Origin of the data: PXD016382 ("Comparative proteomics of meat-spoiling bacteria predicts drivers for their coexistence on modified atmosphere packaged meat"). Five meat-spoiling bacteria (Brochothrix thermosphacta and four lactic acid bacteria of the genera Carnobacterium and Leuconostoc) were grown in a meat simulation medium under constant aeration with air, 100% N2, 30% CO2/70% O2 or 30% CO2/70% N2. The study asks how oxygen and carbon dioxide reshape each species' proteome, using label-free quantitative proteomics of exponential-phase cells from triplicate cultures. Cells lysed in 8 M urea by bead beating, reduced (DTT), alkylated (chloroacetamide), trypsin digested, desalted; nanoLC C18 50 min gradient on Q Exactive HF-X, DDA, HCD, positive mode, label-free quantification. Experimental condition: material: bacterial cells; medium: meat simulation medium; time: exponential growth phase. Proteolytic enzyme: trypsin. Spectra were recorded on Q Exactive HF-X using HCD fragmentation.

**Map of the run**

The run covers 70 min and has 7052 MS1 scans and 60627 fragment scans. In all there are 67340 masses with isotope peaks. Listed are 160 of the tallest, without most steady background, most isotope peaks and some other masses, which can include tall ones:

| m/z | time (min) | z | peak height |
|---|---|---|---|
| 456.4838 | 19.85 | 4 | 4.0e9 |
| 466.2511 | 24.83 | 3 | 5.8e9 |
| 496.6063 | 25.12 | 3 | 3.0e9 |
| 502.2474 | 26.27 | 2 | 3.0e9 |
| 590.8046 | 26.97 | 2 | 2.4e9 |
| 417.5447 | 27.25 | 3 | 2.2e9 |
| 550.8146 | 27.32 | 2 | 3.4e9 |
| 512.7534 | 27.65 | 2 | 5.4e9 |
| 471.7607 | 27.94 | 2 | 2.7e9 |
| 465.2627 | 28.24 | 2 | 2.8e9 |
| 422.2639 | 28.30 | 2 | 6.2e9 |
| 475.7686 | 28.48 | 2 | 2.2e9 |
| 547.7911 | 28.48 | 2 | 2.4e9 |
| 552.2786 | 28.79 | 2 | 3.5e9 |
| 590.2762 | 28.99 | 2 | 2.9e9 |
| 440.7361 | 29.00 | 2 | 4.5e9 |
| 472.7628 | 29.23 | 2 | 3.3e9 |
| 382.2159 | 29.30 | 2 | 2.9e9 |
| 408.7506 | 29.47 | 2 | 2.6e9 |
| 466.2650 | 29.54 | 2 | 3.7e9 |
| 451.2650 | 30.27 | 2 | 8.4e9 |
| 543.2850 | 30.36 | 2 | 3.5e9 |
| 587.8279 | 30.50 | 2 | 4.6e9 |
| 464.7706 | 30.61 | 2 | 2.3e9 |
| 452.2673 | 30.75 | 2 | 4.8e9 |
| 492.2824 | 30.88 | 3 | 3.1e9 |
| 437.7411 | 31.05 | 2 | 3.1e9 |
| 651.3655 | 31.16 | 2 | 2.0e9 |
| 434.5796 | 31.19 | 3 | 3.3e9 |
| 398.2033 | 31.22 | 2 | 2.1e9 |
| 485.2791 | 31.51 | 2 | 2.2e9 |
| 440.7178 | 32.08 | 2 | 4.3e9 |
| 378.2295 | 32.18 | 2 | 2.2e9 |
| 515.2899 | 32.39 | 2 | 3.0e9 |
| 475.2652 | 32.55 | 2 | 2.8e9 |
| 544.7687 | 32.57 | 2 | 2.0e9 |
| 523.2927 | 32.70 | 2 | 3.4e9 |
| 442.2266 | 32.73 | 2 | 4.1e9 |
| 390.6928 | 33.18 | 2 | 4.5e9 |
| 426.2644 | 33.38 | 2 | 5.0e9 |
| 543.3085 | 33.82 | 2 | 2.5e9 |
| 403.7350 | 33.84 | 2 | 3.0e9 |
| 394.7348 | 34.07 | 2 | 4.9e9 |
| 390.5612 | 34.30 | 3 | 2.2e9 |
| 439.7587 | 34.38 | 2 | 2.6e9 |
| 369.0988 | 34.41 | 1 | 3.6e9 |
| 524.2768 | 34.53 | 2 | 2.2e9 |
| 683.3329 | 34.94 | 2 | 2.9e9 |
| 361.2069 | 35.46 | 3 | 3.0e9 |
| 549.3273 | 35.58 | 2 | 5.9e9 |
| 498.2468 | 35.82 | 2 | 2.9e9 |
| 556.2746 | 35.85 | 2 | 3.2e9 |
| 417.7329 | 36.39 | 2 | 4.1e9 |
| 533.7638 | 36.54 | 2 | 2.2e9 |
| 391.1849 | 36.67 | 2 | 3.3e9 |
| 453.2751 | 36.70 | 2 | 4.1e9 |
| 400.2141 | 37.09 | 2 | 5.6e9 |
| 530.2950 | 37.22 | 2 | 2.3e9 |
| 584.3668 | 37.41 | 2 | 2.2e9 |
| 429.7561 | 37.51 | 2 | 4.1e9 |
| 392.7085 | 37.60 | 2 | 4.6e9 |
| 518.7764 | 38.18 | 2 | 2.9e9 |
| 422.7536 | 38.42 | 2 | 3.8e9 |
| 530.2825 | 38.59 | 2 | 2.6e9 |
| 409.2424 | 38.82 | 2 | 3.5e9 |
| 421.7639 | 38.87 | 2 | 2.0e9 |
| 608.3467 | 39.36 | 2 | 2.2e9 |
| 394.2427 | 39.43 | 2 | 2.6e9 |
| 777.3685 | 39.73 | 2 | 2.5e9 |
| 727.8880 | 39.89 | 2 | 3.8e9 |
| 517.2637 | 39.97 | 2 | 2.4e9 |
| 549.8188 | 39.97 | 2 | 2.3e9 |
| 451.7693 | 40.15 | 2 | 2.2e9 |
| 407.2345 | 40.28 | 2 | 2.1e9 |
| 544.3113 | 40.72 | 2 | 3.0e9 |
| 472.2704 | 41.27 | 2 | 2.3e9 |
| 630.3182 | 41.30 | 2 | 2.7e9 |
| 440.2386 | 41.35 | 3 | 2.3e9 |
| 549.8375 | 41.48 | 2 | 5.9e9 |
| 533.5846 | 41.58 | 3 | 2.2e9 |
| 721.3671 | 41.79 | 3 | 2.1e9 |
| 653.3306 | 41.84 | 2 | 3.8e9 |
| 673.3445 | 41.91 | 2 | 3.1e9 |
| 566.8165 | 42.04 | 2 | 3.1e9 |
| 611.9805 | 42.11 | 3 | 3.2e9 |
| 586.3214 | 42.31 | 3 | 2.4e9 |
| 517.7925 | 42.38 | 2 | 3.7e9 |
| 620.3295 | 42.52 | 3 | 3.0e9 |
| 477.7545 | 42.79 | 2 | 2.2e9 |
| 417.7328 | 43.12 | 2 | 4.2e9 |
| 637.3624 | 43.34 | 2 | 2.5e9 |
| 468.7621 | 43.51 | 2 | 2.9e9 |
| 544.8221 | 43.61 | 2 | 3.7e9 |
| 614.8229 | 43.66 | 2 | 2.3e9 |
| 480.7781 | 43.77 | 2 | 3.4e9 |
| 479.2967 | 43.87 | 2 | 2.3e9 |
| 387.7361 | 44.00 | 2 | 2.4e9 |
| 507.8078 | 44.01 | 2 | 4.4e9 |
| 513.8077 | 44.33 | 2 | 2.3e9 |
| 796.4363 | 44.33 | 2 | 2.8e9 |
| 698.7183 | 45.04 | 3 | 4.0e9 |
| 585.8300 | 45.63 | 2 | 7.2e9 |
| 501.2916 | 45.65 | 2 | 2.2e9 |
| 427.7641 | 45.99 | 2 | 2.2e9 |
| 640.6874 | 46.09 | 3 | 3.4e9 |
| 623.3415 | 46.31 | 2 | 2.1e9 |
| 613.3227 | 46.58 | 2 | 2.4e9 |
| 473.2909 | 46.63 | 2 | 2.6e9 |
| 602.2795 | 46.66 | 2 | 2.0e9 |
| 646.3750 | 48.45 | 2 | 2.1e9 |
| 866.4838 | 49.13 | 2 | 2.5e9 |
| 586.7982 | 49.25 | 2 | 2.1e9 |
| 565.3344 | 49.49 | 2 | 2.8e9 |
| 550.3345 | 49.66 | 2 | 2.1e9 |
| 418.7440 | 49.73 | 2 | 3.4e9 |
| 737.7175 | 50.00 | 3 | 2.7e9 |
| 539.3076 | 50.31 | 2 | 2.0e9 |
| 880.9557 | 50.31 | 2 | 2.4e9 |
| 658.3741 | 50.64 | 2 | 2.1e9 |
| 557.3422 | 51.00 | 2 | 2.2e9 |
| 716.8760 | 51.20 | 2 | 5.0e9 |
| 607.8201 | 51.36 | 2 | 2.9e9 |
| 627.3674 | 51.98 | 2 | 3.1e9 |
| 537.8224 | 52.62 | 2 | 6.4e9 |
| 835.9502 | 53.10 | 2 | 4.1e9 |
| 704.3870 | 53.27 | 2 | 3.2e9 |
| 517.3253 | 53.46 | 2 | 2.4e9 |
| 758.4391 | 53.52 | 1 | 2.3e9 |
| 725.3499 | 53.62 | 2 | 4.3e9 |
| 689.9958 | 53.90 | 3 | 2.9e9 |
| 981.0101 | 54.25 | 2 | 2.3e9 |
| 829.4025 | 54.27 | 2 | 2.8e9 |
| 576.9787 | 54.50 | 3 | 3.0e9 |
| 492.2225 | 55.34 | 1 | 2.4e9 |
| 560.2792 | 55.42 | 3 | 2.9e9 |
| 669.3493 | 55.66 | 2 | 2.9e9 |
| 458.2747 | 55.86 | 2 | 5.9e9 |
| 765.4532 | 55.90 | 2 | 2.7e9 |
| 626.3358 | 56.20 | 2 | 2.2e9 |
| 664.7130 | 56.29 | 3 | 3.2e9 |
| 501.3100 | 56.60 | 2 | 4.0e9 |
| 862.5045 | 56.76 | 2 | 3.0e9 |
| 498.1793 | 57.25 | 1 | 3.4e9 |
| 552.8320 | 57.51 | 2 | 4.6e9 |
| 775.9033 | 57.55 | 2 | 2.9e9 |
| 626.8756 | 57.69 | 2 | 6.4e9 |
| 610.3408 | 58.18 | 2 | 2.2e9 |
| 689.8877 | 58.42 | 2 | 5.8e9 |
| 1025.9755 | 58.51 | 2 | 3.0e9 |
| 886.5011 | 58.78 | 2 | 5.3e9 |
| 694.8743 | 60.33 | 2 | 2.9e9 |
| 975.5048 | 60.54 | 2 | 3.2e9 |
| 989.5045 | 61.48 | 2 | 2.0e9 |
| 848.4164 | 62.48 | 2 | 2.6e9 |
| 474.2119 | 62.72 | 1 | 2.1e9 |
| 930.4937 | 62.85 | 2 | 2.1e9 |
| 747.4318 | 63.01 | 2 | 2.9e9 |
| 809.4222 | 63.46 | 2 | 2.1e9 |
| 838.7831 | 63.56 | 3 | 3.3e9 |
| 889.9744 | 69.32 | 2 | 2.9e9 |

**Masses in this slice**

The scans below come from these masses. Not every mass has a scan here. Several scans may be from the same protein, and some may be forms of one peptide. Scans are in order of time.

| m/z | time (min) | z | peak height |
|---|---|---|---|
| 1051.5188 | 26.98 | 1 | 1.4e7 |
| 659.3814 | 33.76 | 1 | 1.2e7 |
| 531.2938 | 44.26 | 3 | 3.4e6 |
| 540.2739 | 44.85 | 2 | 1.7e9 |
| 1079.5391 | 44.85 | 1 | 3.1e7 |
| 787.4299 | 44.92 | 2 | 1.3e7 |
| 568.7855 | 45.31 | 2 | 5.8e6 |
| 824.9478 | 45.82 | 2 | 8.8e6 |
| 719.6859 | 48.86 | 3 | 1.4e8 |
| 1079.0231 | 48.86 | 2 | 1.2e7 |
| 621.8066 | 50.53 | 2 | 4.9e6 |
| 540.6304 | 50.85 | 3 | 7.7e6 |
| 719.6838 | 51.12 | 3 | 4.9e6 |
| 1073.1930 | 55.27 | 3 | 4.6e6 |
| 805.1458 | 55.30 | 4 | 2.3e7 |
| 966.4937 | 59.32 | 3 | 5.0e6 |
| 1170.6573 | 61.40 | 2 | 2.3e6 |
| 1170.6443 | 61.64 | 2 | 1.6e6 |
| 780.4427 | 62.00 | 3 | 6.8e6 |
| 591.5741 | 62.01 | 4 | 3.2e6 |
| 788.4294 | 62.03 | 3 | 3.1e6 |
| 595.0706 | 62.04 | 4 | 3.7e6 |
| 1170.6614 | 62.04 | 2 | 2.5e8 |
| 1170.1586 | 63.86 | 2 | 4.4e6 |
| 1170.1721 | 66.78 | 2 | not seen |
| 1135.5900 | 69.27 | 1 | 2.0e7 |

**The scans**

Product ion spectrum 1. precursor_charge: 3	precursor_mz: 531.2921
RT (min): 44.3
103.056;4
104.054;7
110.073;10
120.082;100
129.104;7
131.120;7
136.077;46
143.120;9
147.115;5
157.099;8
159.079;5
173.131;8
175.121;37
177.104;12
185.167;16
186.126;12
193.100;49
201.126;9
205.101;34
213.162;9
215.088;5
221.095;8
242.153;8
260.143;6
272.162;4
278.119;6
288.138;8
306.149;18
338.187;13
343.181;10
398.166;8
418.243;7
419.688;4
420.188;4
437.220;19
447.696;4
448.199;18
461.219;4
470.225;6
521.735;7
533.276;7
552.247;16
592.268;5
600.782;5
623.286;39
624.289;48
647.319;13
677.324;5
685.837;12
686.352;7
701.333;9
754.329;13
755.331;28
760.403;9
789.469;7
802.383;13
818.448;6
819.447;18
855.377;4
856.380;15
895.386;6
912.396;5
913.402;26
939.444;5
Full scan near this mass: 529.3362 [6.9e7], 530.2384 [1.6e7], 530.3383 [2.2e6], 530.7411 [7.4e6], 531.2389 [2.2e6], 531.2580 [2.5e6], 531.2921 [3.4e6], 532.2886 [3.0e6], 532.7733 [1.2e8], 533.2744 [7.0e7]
Best match: IVAAGTGYVLNDGSVR
Estimated confidence: 90%
Other contenders: none
From: Co-chaperonin GroES (groES, A0AB35G1H9)
Marked peaks:
175.12,y1
418.24,y4
533.28,y5
647.32,y6
760.40,y7
213.16,b2
185.17,a2
136.08,imm. Y
Another precursor seems to contribute: FGTMADFDR (2+, m/z 530.24): b2 205.10, b3 306.15, y3 437.22, y4 552.25, y5 623.29, y6 754.33, y7 855.38, y8 912.40

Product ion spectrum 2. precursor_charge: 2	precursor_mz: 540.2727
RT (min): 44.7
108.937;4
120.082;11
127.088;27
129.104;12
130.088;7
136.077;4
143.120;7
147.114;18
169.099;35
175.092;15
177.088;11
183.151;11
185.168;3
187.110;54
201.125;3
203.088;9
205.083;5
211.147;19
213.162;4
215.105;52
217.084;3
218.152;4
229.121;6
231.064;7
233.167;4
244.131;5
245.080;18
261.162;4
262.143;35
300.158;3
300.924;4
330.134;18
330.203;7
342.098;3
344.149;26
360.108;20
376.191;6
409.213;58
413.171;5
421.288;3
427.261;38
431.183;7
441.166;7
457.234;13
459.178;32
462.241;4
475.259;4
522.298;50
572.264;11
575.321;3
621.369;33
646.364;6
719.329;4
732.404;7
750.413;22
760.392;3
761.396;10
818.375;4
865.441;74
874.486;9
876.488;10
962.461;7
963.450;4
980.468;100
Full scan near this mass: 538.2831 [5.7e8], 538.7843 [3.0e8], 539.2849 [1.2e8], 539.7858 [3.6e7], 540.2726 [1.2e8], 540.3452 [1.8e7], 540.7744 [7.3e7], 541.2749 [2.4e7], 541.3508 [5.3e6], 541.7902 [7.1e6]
Best match: VDDEVLFDK
Estimated confidence: 99%
Other contenders: none
From: Co-chaperonin GroES (groES, A0AB35G1H9)
Marked peaks:
147.11,y1
262.14,y2
409.21,y3
522.30,y4
621.37,y5
750.41,y6
865.44,y7
980.47,y8
215.11,b2
330.13,b3
459.18,b4
129.10,y1-H2O
130.09,y1-NH3
244.13,y2-H2O
732.40,y6-H2O
962.46,y8-H2O
963.45,y8-NH3
441.17,b4-H2O
187.11,a2
431.18,a4
185.17,int. VL-CO
201.13,int. EV-CO
213.16,int. VL
217.08,int. DE-CO
229.12,int. EV
231.06,int. DD
233.17,int. LF-CO
245.08,int. DE
261.16,int. LF
342.10,int. DDE-H2O
344.15,int. DEV
360.11,int. DDE
376.19,int. LFD
457.23,int. DEVL
475.26,int. VLFD
120.08,imm. F

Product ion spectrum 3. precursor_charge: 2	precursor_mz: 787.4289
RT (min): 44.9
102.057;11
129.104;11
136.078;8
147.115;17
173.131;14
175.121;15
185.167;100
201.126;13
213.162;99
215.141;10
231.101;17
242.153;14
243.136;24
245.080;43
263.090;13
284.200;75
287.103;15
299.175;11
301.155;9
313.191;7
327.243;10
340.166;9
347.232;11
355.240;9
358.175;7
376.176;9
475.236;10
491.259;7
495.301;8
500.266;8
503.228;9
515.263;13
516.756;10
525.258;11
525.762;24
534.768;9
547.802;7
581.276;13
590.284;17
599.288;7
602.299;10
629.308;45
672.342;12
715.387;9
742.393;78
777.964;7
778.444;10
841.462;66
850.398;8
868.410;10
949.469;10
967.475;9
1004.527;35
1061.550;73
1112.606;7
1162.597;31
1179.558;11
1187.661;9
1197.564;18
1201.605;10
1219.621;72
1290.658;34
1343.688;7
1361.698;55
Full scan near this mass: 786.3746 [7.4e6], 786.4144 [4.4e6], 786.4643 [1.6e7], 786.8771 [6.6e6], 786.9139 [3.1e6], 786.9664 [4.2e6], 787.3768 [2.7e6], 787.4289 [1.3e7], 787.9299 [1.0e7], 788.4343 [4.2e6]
Best match: IVAAGTGYVLNDGS(-18.01)VR
Estimated confidence: 45%
Other contenders: IVAAGTGYVLND(-18.01)GSVR 45%
These differ only in where the modification sits.
From: Co-chaperonin GroES (groES, A0AB35G1H9)
Marked peaks under the best match:
175.12,y1
515.26,y5
629.31,y6
742.39,y7
841.46,y8
1004.53,y9
1061.55,y10
1162.60,y11
1219.62,y12
1290.66,y13
1361.70,y14
213.16,b2
284.20,b3
355.24,b4
1201.61,y12-H2O
1343.69,y14-H2O
672.34,y14-H2O++
495.30,b6-H2O
715.39,b8-H2O
185.17,a2
327.24,a4
242.15,int. VAA
287.10,int. NDG
299.18,int. VAAG
301.16,int. AAGT
136.08,imm. Y

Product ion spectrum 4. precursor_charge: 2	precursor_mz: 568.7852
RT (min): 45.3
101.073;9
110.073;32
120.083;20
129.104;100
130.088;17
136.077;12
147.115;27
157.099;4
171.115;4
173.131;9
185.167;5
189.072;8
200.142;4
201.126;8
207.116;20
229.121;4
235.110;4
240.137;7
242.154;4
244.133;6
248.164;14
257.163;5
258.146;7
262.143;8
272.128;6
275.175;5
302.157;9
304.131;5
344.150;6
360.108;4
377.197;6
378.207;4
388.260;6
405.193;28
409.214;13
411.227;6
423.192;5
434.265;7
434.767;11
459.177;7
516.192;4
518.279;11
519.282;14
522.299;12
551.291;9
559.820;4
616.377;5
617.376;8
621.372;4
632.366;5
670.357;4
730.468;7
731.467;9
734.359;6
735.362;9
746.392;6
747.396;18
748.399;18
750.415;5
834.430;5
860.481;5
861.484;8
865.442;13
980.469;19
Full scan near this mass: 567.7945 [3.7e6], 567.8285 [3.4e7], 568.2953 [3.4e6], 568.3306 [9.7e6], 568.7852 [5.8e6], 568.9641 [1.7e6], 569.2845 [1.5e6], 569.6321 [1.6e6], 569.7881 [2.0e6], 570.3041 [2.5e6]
Against scan 2, this peptide measures about 57.03 Da heavier. Recurring here: scan 2's y1, y2, y3, y4, y5, y6, y7 and y8. Shifted by that mass: scan 2's b2 to 272.13.
Best match: (+57.02)-VDDEVLFDK
Estimated confidence: 85%
Other contenders: anything else 15%
From: Co-chaperonin GroES (groES, A0AB35G1H9)
Marked peaks:
147.12,y1
262.14,y2
409.21,y3
522.30,y4
621.37,y5
750.42,y6
865.44,y7
980.47,y8
157.10,b1
272.13,b2
130.09,y1-NH3
129.10,a1
244.13,a2
344.15,int. DEV
360.11,int. DDE
459.18,int. DDEV
120.08,imm. F

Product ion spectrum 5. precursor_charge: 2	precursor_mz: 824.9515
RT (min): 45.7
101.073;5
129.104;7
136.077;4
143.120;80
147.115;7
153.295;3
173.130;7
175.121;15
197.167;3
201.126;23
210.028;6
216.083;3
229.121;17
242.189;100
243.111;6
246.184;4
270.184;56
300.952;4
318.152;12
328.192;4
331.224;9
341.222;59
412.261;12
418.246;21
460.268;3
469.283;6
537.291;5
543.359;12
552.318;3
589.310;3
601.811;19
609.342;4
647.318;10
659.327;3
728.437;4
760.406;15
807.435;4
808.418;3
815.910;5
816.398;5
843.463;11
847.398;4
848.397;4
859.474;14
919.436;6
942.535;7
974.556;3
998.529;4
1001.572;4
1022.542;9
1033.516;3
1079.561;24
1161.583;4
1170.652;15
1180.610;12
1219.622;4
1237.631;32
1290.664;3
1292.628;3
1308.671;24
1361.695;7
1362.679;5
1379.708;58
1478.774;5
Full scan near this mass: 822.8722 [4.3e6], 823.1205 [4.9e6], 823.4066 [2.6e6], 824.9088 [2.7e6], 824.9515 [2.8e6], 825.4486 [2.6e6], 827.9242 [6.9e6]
Relative to scan 1, this peptide measures about 57.03 Da heavier. The peaks in common include scan 1's y1, y4, y6 and y7.
Best match: (+57.02)-IVAAGTGYVLNDGSVR
Estimated confidence: 80%
Other contenders: anything else 20%
From: Co-chaperonin GroES (groES, A0AB35G1H9), if the peptide is right
Marked peaks:
175.12,y1
418.25,y4
647.32,y6
760.41,y7
859.47,y8
1022.54,y9
1079.56,y10
1180.61,y11
1237.63,y12
1308.67,y13
1379.71,y14
1478.77,y15
270.18,b2
341.22,b3
412.26,b4
469.28,b5
1219.62,y12-H2O
1290.66,y13-H2O
1361.70,y14-H2O
1362.68,y14-NH3
552.32,b6-H2O
609.34,b7-H2O
143.12,a1
242.19,a2
136.08,imm. Y

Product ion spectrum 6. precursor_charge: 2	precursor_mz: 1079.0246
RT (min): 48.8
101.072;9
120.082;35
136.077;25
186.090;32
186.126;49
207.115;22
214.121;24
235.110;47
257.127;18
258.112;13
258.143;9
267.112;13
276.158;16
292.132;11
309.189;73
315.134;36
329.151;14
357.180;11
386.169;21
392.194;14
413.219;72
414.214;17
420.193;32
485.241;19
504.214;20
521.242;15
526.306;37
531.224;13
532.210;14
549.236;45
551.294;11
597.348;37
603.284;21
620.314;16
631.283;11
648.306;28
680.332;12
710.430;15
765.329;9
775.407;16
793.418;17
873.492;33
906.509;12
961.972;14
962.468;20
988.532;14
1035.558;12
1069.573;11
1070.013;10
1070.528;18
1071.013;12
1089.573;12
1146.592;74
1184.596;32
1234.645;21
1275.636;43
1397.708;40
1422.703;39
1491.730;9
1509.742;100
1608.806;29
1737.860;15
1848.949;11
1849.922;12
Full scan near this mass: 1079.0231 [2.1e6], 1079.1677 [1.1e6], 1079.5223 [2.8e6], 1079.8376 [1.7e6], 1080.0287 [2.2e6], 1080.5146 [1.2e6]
Best match: YAGQEVSFEGTDYLALHEK
Estimated confidence: 99%
Other contenders: none
From: Co-chaperonin GroES (groES, A0AB35G1H9)
Marked peaks:
276.16,y2
413.22,y3
526.31,y4
597.35,y5
710.43,y6
873.49,y7
1089.57,y9
1146.59,y10
1275.64,y11
1422.70,y12
1509.74,y13
1608.81,y14
1737.86,y15
961.97,y17++
235.11,b2
292.13,b3
420.19,b4
549.24,b5
648.31,b6
1491.73,y13-H2O
531.22,b5-H2O
532.21,b5-NH3
631.28,b6-NH3
207.12,a2
521.24,a5
620.31,a6
1070.01,precursor-H2O++
186.09,int. GQ
257.13,int. AGQ
258.11,int. QE
267.11,int. HE
315.13,int. GQE
357.18,int. QEV
386.17,int. AGQE
101.07,imm. Q
120.08,imm. F
136.08,imm. Y
962.47,y17++ iso1

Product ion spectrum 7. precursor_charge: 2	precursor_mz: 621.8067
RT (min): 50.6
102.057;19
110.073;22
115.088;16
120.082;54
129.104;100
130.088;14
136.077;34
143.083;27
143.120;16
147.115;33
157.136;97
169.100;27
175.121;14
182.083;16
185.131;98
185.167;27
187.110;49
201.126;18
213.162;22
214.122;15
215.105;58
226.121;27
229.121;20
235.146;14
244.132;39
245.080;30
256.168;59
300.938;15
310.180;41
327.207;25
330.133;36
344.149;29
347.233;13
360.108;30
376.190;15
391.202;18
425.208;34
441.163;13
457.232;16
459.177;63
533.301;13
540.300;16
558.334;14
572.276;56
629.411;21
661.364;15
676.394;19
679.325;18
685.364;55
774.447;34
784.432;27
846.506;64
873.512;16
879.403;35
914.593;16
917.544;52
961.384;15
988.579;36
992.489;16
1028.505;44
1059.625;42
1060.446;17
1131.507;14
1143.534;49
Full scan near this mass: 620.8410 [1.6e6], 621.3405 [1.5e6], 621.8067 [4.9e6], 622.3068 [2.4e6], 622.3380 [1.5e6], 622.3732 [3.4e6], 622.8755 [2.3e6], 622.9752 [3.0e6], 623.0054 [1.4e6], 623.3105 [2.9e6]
Against scan 2, the neutral mass is about 163.07 Da heavier. Shared peaks include scan 2's b2, b3 and b4. Moved by the same mass: that scan's y1 to 310.18 (y2 here), y2 to 425.21 (y3 here), y3 to 572.28 (y4 here), y4 to 685.36 (y5 here), y5 to 784.43 (y6 here).
Best match: VDDEVLFDKY
Estimated confidence: 99%
Other contenders: none
From: Co-chaperonin GroES (groES, A0AB35G1H9)
Marked peaks:
182.08,y1
310.18,y2
425.21,y3
572.28,y4
685.36,y5
784.43,y6
1028.51,y8
1143.53,y9
215.11,b2
330.13,b3
459.18,b4
441.16,b4-H2O
187.11,a2
344.15,int. DEV
360.11,int. DDE
376.19,int. LFD
391.20,int. FDK
457.23,int. DEVL
102.06,imm. E
120.08,imm. F
136.08,imm. Y

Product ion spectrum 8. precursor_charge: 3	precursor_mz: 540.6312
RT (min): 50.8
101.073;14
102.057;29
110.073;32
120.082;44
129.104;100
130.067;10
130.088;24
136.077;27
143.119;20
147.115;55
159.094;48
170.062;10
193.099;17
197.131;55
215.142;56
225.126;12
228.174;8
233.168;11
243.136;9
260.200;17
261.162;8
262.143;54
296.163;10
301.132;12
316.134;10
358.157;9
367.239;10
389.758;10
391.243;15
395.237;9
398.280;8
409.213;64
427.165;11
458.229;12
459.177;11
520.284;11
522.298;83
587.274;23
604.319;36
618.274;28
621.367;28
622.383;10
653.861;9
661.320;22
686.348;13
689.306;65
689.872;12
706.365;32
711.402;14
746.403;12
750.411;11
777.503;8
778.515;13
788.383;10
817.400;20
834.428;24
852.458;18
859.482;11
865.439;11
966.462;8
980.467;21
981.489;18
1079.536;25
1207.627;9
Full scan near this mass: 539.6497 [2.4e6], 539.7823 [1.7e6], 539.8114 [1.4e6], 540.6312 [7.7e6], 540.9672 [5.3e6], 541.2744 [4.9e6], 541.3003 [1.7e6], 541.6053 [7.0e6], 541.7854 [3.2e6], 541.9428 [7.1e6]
Relative to scan 2, this peptide measures about 540.34 Da heavier. Recurring here: that scan's y1, y2, y3, y4, y5, y6, y7 and y8.
Best match: ELAVKVDDEVLFDK
Estimated confidence: 99%
Other contenders: none
From: Co-chaperonin GroES (groES, A0AB35G1H9)
Marked peaks:
147.12,y1
262.14,y2
409.21,y3
522.30,y4
621.37,y5
750.41,y6
865.44,y7
980.47,y8
1079.54,y9
1207.63,y10
604.32,y10++
653.86,y11++
243.14,b2
129.10,y1-H2O
130.09,y1-NH3
225.13,b2-H2O
296.16,b3-H2O
395.24,b4-H2O
852.46,b8-H2O
102.06,a1
215.14,a2
228.17,int. VK
233.17,int. LF-CO
261.16,int. LF
398.28,int. AVKV
458.23,int. KVDD
459.18,int. VDDE
120.08,imm. F
Another precursor seems to contribute: HYGPYAVQWEMLK (3+, m/z 541.27): y2 260.20, b2 301.13, b3 358.16, y3 391.24, y4 520.28, b5 618.27, b6 689.31, y5 706.37, b7 788.38, y6 834.43

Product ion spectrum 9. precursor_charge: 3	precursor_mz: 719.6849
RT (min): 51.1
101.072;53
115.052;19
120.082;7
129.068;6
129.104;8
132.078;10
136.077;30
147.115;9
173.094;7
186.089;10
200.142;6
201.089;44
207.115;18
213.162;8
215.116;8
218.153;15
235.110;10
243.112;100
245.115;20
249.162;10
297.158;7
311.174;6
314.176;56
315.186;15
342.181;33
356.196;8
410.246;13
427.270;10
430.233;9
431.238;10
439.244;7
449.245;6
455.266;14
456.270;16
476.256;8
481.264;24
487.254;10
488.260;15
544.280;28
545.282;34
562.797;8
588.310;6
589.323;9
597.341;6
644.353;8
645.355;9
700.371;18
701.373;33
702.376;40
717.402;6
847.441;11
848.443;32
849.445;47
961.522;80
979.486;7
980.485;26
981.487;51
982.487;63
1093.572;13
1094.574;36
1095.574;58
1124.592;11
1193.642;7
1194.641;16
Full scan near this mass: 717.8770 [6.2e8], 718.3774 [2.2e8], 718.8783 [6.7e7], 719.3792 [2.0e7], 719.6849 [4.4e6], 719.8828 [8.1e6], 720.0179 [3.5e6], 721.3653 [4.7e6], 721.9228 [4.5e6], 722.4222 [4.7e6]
Best match: YAGQEVSFEGTDYLALHEK
Estimated confidence: 60%
Other contenders: anything else 40%
From: Co-chaperonin GroES (groES, A0AB35G1H9), if the peptide is right
Marked peaks:
147.12,y1
597.34,y5
545.28,y9++
235.11,b2
129.10,y1-H2O
207.12,a2
101.07,imm. Q
120.08,imm. F
136.08,imm. Y

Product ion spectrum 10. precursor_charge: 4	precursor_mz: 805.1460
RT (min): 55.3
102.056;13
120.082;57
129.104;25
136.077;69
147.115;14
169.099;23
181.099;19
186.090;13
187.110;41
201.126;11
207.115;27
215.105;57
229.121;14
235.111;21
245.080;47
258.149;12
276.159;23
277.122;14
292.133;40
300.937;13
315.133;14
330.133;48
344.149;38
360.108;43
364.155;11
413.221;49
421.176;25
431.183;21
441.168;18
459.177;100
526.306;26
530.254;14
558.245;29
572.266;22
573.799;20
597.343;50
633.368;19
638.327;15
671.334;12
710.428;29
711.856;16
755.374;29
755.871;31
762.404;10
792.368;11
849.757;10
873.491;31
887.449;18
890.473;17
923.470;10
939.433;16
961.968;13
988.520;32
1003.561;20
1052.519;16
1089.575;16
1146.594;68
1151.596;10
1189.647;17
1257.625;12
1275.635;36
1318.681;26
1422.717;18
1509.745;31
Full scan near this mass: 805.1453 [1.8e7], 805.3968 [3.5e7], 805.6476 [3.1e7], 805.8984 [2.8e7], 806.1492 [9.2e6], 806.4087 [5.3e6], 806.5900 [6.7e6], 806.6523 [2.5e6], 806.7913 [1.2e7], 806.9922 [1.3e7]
Relative to scan 6, the neutral mass is about 1060.52 Da heavier. Recurring here: scan 6's y6, y7, y9, y10, y11, y12, y13 and y17++.
Best match: VDDEVLFDKYAGQEVSFEGTDYLALHEK
Estimated confidence: 99%
Other contenders: none
From: Co-chaperonin GroES (groES, A0AB35G1H9)
Marked peaks:
147.12,y1
276.16,y2
413.22,y3
207.12,y3++
526.31,y4
597.34,y5
710.43,y6
873.49,y7
988.52,y8
1089.58,y9
1146.59,y10
573.80,y10++
1275.64,y11
638.33,y11++
1422.72,y12
711.86,y12++
1509.75,y13
755.37,y13++
961.97,y17++
849.76,y22+++
887.45,y23+++
215.11,b2
330.13,b3
459.18,b4
558.25,b5
671.33,b6
129.10,y1-H2O
258.15,y2-H2O
1257.63,y11-H2O
441.17,b4-H2O
187.11,a2
431.18,a4
530.25,a5
186.09,int. GQ
201.13,int. EV-CO
229.12,int. EV
235.11,int. YA
245.08,int. DE
277.12,int. FE
292.13,int. YAG
315.13,int. GQE
344.15,int. DEV
360.11,int. DDE
364.16,int. SFE
421.18,int. SFEG
102.06,imm. E
120.08,imm. F
136.08,imm. Y
755.87,y13++ iso1

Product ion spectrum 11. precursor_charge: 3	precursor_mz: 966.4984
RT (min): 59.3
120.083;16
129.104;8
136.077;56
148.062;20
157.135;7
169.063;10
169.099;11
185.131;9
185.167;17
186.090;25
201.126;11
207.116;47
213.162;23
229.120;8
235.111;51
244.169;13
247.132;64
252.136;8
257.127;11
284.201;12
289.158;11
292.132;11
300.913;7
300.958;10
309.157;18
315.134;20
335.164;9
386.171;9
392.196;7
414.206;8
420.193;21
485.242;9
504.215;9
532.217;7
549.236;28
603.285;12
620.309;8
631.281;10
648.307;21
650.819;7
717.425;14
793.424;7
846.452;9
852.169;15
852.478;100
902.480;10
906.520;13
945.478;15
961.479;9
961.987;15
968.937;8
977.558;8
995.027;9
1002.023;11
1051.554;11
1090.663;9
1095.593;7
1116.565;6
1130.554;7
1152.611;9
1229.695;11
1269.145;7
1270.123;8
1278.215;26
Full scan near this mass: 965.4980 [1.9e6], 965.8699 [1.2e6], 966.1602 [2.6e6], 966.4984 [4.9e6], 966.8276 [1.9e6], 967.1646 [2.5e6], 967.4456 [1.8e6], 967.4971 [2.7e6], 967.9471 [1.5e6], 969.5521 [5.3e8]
Best match: YAGQEVSFEGTDYLALHEKDIVAIVE via the M+1 peak
Estimated confidence: 90%
Other contenders: none
From: Co-chaperonin GroES (groES, A0AB35G1H9)
Marked peaks:
148.06,y1
247.13,y2
235.11,b2
292.13,b3
420.19,b4
549.24,b5
648.31,b6
229.12,y2-H2O
1116.57,y20-NH3++
631.28,b6-NH3
207.12,a2
392.20,a4
620.31,a6
257.13,int. AGQ
284.20,int. IVA
315.13,int. GQE
386.17,int. AGQE
414.21,int. GQEV
120.08,imm. F
136.08,imm. Y

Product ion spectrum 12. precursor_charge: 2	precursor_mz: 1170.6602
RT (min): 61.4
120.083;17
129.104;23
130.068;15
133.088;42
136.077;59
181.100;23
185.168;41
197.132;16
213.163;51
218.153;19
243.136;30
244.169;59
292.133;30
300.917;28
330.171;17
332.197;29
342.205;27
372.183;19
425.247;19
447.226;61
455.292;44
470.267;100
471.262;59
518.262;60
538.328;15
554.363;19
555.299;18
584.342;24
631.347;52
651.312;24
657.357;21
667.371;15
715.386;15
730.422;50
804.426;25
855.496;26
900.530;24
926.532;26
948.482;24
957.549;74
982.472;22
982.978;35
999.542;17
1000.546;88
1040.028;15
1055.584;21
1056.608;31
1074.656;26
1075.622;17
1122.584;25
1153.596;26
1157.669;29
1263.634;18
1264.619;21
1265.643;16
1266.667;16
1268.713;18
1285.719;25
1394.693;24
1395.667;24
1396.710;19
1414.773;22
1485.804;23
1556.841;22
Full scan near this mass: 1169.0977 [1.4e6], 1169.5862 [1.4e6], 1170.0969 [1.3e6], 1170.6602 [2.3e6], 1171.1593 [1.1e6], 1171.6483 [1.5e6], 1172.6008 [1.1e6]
Best match: VIIEVTEAAEQTVGGIVLAN(+0.98)NAK
Estimated confidence: 80%
Other contenders: VIIEVTEAAEQTVGGIVLANN(+0.98)AK 5%
These differ only in where the modification sits.
From: Co-chaperonin GroES (groES, A0AB35G1H9)
Marked peaks under the best match:
218.15,y2
332.20,y3
447.23,y4
518.26,y5
631.35,y6
730.42,y7
900.53,y9
957.55,y10
1056.61,y11
1157.67,y12
1285.72,y13
1414.77,y14
1485.80,y15
1556.84,y16
213.16,b2
455.29,b4
554.36,b5
855.50,b8
926.53,b9
1055.58,b10
129.10,y1-H2O
1268.71,y13-NH3
1266.67,b12-H2O
185.17,a2
330.17,int. EVT
342.21,int. IEV

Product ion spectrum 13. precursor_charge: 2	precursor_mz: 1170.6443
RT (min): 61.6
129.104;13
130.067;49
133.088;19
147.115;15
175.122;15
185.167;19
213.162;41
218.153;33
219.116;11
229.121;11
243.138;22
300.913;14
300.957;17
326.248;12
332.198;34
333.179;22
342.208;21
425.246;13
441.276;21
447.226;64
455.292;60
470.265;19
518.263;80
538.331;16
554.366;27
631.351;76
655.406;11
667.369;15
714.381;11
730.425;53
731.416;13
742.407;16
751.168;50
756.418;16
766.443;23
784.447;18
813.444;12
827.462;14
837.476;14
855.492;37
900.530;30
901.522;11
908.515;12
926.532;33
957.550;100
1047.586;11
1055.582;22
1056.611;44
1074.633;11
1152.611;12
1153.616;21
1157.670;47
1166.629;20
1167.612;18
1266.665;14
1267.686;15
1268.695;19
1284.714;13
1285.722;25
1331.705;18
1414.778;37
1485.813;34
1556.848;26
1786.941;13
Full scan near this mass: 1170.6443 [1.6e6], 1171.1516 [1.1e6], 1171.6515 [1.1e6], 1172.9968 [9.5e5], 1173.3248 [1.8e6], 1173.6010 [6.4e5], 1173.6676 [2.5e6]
Best match: VIIEVTEAAEQTVGGIVLAN(+0.98)NAK
Estimated confidence: 50%
Other contenders: VIIEVTEAAEQTVGGIVLANN(+0.98)AK 45%
These differ only in where the modification sits.
From: Co-chaperonin GroES (groES, A0AB35G1H9)
Marked peaks under the best match:
147.12,y1
218.15,y2
332.20,y3
447.23,y4
518.26,y5
631.35,y6
730.43,y7
900.53,y9
957.55,y10
1056.61,y11
1157.67,y12
1285.72,y13
1414.78,y14
1485.81,y15
1556.85,y16
1786.94,y18
213.16,b2
326.25,b3
455.29,b4
554.37,b5
655.41,b6
784.45,b7
855.49,b8
926.53,b9
1055.58,b10
129.10,y1-H2O
1268.70,y13-NH3
766.44,b7-H2O
837.48,b8-H2O
908.52,b9-H2O
1266.67,b12-H2O
185.17,a2
229.12,int. EV
243.14,int. IE
342.21,int. IEV

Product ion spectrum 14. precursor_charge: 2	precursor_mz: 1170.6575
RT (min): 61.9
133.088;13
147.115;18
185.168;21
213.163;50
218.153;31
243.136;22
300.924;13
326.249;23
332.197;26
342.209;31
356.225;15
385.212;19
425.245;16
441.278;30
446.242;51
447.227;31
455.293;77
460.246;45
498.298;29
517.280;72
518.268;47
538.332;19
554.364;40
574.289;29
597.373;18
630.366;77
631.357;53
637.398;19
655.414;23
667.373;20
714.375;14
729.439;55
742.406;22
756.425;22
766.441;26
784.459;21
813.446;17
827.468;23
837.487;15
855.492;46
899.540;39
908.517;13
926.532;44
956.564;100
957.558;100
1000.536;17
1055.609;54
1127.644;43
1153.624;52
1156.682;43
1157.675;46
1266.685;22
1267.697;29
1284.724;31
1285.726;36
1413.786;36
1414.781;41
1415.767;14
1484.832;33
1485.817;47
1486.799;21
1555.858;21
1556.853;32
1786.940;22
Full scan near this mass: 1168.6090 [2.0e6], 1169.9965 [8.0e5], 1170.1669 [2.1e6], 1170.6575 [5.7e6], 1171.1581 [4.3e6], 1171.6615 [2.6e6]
Best match: VIIEVTEAAEQ(+0.98)TVGGIVLANNAK
Estimated confidence: 50%
Other contenders: VIIEVTEAAEQTVGGIVLANNAK via the M+1 peak 45%
A deamidated peptide is hard to tell from a heavier isotope of the unmodified one.
From: Co-chaperonin GroES (groES, A0AB35G1H9)
Marked peaks under the best match:
147.12,y1
218.15,y2
332.20,y3
446.24,y4
517.28,y5
630.37,y6
729.44,y7
899.54,y9
956.56,y10
1156.68,y12
1285.73,y13
1414.78,y14
1485.82,y15
1556.85,y16
1786.94,y18
213.16,b2
326.25,b3
455.29,b4
554.36,b5
655.41,b6
784.46,b7
855.49,b8
926.53,b9
637.40,b6-H2O
766.44,b7-H2O
837.49,b8-H2O
908.52,b9-H2O
185.17,a2
243.14,int. IE
342.21,int. IEV
356.23,int. IIE
1157.68,y12 iso1

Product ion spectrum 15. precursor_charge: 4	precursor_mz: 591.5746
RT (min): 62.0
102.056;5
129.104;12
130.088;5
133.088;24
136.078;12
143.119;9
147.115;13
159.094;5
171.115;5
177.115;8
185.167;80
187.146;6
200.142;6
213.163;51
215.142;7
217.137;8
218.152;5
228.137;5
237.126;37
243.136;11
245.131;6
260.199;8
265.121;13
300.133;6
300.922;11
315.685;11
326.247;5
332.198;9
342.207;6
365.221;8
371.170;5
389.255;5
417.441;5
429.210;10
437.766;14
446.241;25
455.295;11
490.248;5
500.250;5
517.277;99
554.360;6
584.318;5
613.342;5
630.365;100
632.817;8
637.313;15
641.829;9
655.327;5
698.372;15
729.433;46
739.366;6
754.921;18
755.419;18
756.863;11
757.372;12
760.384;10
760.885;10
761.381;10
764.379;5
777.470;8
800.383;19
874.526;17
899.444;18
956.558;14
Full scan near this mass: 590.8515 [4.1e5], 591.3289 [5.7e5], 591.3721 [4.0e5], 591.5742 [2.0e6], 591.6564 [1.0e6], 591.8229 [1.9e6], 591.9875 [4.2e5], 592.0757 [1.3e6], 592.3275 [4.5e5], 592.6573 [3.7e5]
Best match: VIIEVTEAAEQTVGGIVLANNAK + an aluminium ion in place of three protons (+23.958 Da) (site open)
Estimated confidence: 90%
Other contenders: none
From: Co-chaperonin GroES (groES, A0AB35G1H9)
Marked peaks:
147.12,y1
218.15,y2
332.20,y3
446.24,y4
517.28,y5
630.37,y6
315.69,y6++
729.43,y7
365.22,y7++
956.56,y10
213.16,b2
326.25,b3
455.30,b4
554.36,b5
129.10,y1-H2O
130.09,y1-NH3
200.14,y2-H2O
429.21,y4-NH3
500.25,y5-NH3
613.34,y6-NH3
185.17,a2
143.12,int. GI-CO
171.12,int. GI
215.14,int. IE-CO
228.14,int. GGI
243.14,int. IE
300.13,int. ANN
342.21,int. IEV
371.17,int. ANNA
102.06,imm. E

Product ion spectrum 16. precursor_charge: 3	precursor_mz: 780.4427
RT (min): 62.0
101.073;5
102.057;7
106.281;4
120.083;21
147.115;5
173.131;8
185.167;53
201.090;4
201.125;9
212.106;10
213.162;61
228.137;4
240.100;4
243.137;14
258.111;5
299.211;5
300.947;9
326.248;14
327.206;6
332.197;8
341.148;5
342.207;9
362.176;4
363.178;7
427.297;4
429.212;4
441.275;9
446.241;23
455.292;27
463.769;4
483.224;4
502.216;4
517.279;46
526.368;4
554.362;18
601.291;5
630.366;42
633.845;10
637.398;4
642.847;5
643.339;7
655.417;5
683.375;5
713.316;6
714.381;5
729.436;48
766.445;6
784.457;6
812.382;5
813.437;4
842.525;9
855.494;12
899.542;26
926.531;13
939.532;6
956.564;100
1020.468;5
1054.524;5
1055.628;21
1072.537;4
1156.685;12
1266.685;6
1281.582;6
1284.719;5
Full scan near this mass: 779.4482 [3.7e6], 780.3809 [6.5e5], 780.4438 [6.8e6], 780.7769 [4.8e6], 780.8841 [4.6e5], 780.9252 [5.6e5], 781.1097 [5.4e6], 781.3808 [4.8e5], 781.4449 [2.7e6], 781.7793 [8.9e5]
Against scan 15, the neutral mass is about 23.96 Da lighter. Recurring here: scan 15's b5, y1, y3, y4, y5, y6, y7 and y10.
Best match: VIIEVTEAAEQTVGGIVLANNAK
Estimated confidence: 99%
Other contenders: none
From: Co-chaperonin GroES (groES, A0AB35G1H9)
Marked peaks:
147.12,y1
332.20,y3
446.24,y4
517.28,y5
630.37,y6
729.44,y7
842.53,y8
899.54,y9
956.56,y10
1055.63,y11
1156.69,y12
213.16,b2
326.25,b3
455.29,b4
554.36,b5
655.42,b6
784.46,b7
855.49,b8
926.53,b9
201.13,y2-NH3
429.21,y4-NH3
939.53,y10-NH3
637.40,b6-H2O
766.45,b7-H2O
1266.69,b12-H2O
185.17,a2
427.30,a4
526.37,a5
201.09,int. EA
228.14,int. GGI
240.10,int. EQ-H2O
243.14,int. IE
258.11,int. EQ
327.21,int. VGGI
342.21,int. IEV
101.07,imm. Q
102.06,imm. E

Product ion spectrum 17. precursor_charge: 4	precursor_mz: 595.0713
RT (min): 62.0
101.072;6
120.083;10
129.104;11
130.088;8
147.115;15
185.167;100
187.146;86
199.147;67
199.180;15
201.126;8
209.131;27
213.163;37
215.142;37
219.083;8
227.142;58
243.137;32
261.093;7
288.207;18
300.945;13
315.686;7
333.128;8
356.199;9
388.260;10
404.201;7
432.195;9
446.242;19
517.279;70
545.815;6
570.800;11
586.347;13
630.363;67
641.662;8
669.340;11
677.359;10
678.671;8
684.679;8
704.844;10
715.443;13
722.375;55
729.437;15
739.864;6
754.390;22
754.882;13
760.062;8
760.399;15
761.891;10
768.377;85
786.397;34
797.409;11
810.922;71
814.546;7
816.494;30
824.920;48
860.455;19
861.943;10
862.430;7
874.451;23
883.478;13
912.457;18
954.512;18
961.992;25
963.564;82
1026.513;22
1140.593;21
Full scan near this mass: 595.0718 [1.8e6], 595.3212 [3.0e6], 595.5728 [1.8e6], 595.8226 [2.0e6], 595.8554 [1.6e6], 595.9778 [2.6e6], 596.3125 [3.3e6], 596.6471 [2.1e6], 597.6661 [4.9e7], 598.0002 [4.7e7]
Against scan 16, the neutral mass is about 37.95 Da heavier. The peaks in common include that scan's b2, y1, y4, y5, y6 and y7.
Best match: VIIEVTEAAEQTVGGIVLANNAK, carrying a calcium ion in place of two protons (+37.947 Da) at an undetermined site
Estimated confidence: 90%
Other contenders: none
From: Co-chaperonin GroES (groES, A0AB35G1H9)
Marked peaks:
147.12,y1
446.24,y4
517.28,y5
630.36,y6
315.69,y6++
729.44,y7
761.89,y15++
797.41,y16++
912.46,y18++
961.99,y19++
1026.51,y20++
213.16,b2
129.10,y1-H2O
130.09,y1-NH3
201.13,y2-NH3
185.17,a2
101.07,imm. Q

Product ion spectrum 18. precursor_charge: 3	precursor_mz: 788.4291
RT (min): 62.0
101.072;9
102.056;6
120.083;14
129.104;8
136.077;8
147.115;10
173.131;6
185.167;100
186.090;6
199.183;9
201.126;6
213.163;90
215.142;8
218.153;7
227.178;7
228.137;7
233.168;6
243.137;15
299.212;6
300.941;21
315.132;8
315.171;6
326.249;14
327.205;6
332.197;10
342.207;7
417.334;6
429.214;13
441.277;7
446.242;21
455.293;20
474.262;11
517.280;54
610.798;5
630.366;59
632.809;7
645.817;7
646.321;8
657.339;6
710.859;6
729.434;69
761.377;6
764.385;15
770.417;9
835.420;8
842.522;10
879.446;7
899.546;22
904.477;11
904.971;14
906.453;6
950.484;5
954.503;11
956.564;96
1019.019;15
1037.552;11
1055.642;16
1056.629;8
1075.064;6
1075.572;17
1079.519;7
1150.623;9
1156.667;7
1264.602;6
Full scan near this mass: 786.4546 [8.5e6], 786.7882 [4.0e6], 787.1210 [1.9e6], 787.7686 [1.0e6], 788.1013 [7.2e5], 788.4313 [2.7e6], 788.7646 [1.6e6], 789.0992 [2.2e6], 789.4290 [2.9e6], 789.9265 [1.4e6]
The same neutral mass as scan 15, in a different charge state and at about the same time. The peaks in common include scan 15's y1, y2, y3, y4, y5, y6, y7 and y10.
Best match: VIIEVTEAAEQTVGGIVLANNAK and an aluminium ion in place of three protons (+23.958 Da), position not fixed by the fragments
Estimated confidence: 90%
Other contenders: none
From: Co-chaperonin GroES (groES, A0AB35G1H9)
Marked peaks:
147.12,y1
218.15,y2
332.20,y3
446.24,y4
517.28,y5
630.37,y6
729.43,y7
842.52,y8
899.55,y9
956.56,y10
1055.64,y11
213.16,b2
326.25,b3
455.29,b4
879.45,b8
950.48,b9
129.10,y1-H2O
201.13,y2-NH3
315.17,y3-NH3
429.21,y4-NH3
185.17,a2
186.09,int. AN
199.18,int. II-CO
215.14,int. IE-CO
227.18,int. II
228.14,int. GGI
243.14,int. IE
327.21,int. VGGI
342.21,int. IEV
101.07,imm. Q
102.06,imm. E

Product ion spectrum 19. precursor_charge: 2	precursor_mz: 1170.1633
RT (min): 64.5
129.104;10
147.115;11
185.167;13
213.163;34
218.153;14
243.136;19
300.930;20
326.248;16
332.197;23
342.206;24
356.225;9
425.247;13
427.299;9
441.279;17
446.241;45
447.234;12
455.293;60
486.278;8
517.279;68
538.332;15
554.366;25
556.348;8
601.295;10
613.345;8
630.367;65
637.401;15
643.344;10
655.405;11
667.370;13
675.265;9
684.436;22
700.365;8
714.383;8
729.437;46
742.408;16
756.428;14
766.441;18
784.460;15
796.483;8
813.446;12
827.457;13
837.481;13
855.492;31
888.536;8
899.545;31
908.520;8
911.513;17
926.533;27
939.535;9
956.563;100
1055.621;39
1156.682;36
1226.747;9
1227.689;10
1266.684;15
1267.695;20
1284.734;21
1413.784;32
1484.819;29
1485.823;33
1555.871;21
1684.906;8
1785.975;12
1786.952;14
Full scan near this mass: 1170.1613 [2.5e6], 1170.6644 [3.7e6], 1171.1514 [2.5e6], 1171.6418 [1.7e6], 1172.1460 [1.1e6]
The same neutral mass as scan 16, in a different charge state, but 2 min later. The peaks in common include scan 16's y4, y5, y6, y7, y9, y10, y11 and y12.
Best match: VIIEVTEAAEQTVGGIVLANNAK
Estimated confidence: 99%
Other contenders: none
From: Co-chaperonin GroES (groES, A0AB35G1H9)
Marked peaks:
147.12,y1
218.15,y2
332.20,y3
446.24,y4
517.28,y5
630.37,y6
729.44,y7
899.55,y9
956.56,y10
1055.62,y11
1156.68,y12
1284.73,y13
1413.78,y14
1484.82,y15
1555.87,y16
1684.91,y17
1785.98,y18
213.16,b2
326.25,b3
455.29,b4
554.37,b5
655.41,b6
784.46,b7
855.49,b8
926.53,b9
129.10,y1-H2O
613.35,y6-NH3
939.54,y10-NH3
637.40,b6-H2O
766.44,b7-H2O
837.48,b8-H2O
908.52,b9-H2O
1266.68,b12-H2O
185.17,a2
427.30,a4
243.14,int. IE
342.21,int. IEV
356.23,int. IIE
1267.70,b12-H2O iso1
1485.82,y15 iso1

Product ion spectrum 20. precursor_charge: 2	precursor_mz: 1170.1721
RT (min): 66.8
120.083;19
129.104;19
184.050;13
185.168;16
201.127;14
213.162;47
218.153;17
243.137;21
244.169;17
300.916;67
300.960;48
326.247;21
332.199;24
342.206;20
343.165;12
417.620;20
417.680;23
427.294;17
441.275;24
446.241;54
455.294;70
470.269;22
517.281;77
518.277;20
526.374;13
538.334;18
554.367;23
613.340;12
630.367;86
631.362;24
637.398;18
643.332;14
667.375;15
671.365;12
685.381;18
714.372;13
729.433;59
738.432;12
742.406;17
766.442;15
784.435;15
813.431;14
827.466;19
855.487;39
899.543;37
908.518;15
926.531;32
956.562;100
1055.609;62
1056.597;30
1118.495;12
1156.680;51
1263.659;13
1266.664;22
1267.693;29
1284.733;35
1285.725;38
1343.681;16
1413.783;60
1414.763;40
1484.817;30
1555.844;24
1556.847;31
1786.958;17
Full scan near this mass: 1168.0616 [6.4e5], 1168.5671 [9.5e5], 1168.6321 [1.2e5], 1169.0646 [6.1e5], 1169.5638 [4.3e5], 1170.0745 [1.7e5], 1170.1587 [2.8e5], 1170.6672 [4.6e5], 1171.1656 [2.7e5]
The same precursor as scan 19, but 2 min later. Recurring here: that scan's y9, y10, y11, y12, y13, y14, y15 and y16.
Best match: VIIEVTEAAEQTVGGIVLANNAK
Estimated confidence: 90%
Other contenders: none
From: Co-chaperonin GroES (groES, A0AB35G1H9)
Marked peaks:
218.15,y2
332.20,y3
446.24,y4
517.28,y5
630.37,y6
729.43,y7
899.54,y9
956.56,y10
1055.61,y11
1156.68,y12
1284.73,y13
1413.78,y14
1484.82,y15
1555.84,y16
213.16,b2
326.25,b3
455.29,b4
554.37,b5
784.44,b7
855.49,b8
926.53,b9
129.10,y1-H2O
201.13,y2-NH3
613.34,y6-NH3
1267.69,y13-NH3
637.40,b6-H2O
766.44,b7-H2O
908.52,b9-H2O
1266.66,b12-H2O
185.17,a2
427.29,a4
243.14,int. IE
342.21,int. IEV
1556.85,y16 iso1

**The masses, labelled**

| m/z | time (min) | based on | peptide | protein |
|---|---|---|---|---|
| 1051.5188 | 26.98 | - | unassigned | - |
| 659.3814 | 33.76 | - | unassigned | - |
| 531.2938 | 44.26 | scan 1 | IVAAGTGYVLNDGSVR | groES |
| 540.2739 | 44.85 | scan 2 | VDDEVLFDK | groES |
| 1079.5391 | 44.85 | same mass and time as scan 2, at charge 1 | VDDEVLFDK | groES |
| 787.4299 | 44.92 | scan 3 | IVAAGTGYVLNDGS(-18.01)VR (site uncertain) | groES |
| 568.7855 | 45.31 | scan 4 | (+57.02)-VDDEVLFDK | groES |
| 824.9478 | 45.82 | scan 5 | (+57.02)-IVAAGTGYVLNDGSVR (uncertain) | groES, if the peptide is right |
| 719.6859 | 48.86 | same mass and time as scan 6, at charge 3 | YAGQEVSFEGTDYLALHEK | groES |
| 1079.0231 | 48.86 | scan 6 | YAGQEVSFEGTDYLALHEK | groES |
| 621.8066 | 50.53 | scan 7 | VDDEVLFDKY | groES |
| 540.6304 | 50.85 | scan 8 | ELAVKVDDEVLFDK | groES |
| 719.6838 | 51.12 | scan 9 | YAGQEVSFEGTDYLALHEK (uncertain) | groES, if the peptide is right |
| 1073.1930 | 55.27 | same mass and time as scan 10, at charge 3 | VDDEVLFDKYAGQEVSFEGTDYLALHEK | groES |
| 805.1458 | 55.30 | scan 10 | VDDEVLFDKYAGQEVSFEGTDYLALHEK | groES |
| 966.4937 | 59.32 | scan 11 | YAGQEVSFEGTDYLALHEKDIVAIVE via the M+1 peak | groES |
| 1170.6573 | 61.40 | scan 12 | VIIEVTEAAEQTVGGIVLAN(+0.98)NAK (site uncertain) | groES |
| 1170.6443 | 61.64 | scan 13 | VIIEVTEAAEQTVGGIVLAN(+0.98)NAK (site uncertain) | groES |
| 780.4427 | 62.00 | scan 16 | VIIEVTEAAEQTVGGIVLANNAK | groES |
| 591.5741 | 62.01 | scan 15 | VIIEVTEAAEQTVGGIVLANNAK + an aluminium ion in place of three protons (+23.958 Da) (site open) | groES |
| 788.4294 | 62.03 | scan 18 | VIIEVTEAAEQTVGGIVLANNAK with an aluminium ion in place of three protons (+23.958 Da); the site is not settled | groES |
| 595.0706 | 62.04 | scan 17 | VIIEVTEAAEQTVGGIVLANNAK with a calcium ion in place of two protons (+37.947 Da); the site is not settled | groES |
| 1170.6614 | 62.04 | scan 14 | VIIEVTEAAEQ(+0.98)TVGGIVLANNAK (uncertain) | groES |
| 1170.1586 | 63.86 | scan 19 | VIIEVTEAAEQTVGGIVLANNAK | groES |
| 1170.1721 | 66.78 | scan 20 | VIIEVTEAAEQTVGGIVLANNAK | groES |
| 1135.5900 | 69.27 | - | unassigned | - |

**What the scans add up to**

- Scans 1, 2, 3, 4, 6, 7, 8, 10, 11, 12, 13, 14, 15, 16, 17, 18, 19 and 20: 8 peptides of Co-chaperonin GroES (groES, A0AB35G1H9). These scans cover residues 9-31 and 39-94 of its 94 residues. Scans 5 and 9 may belong here too.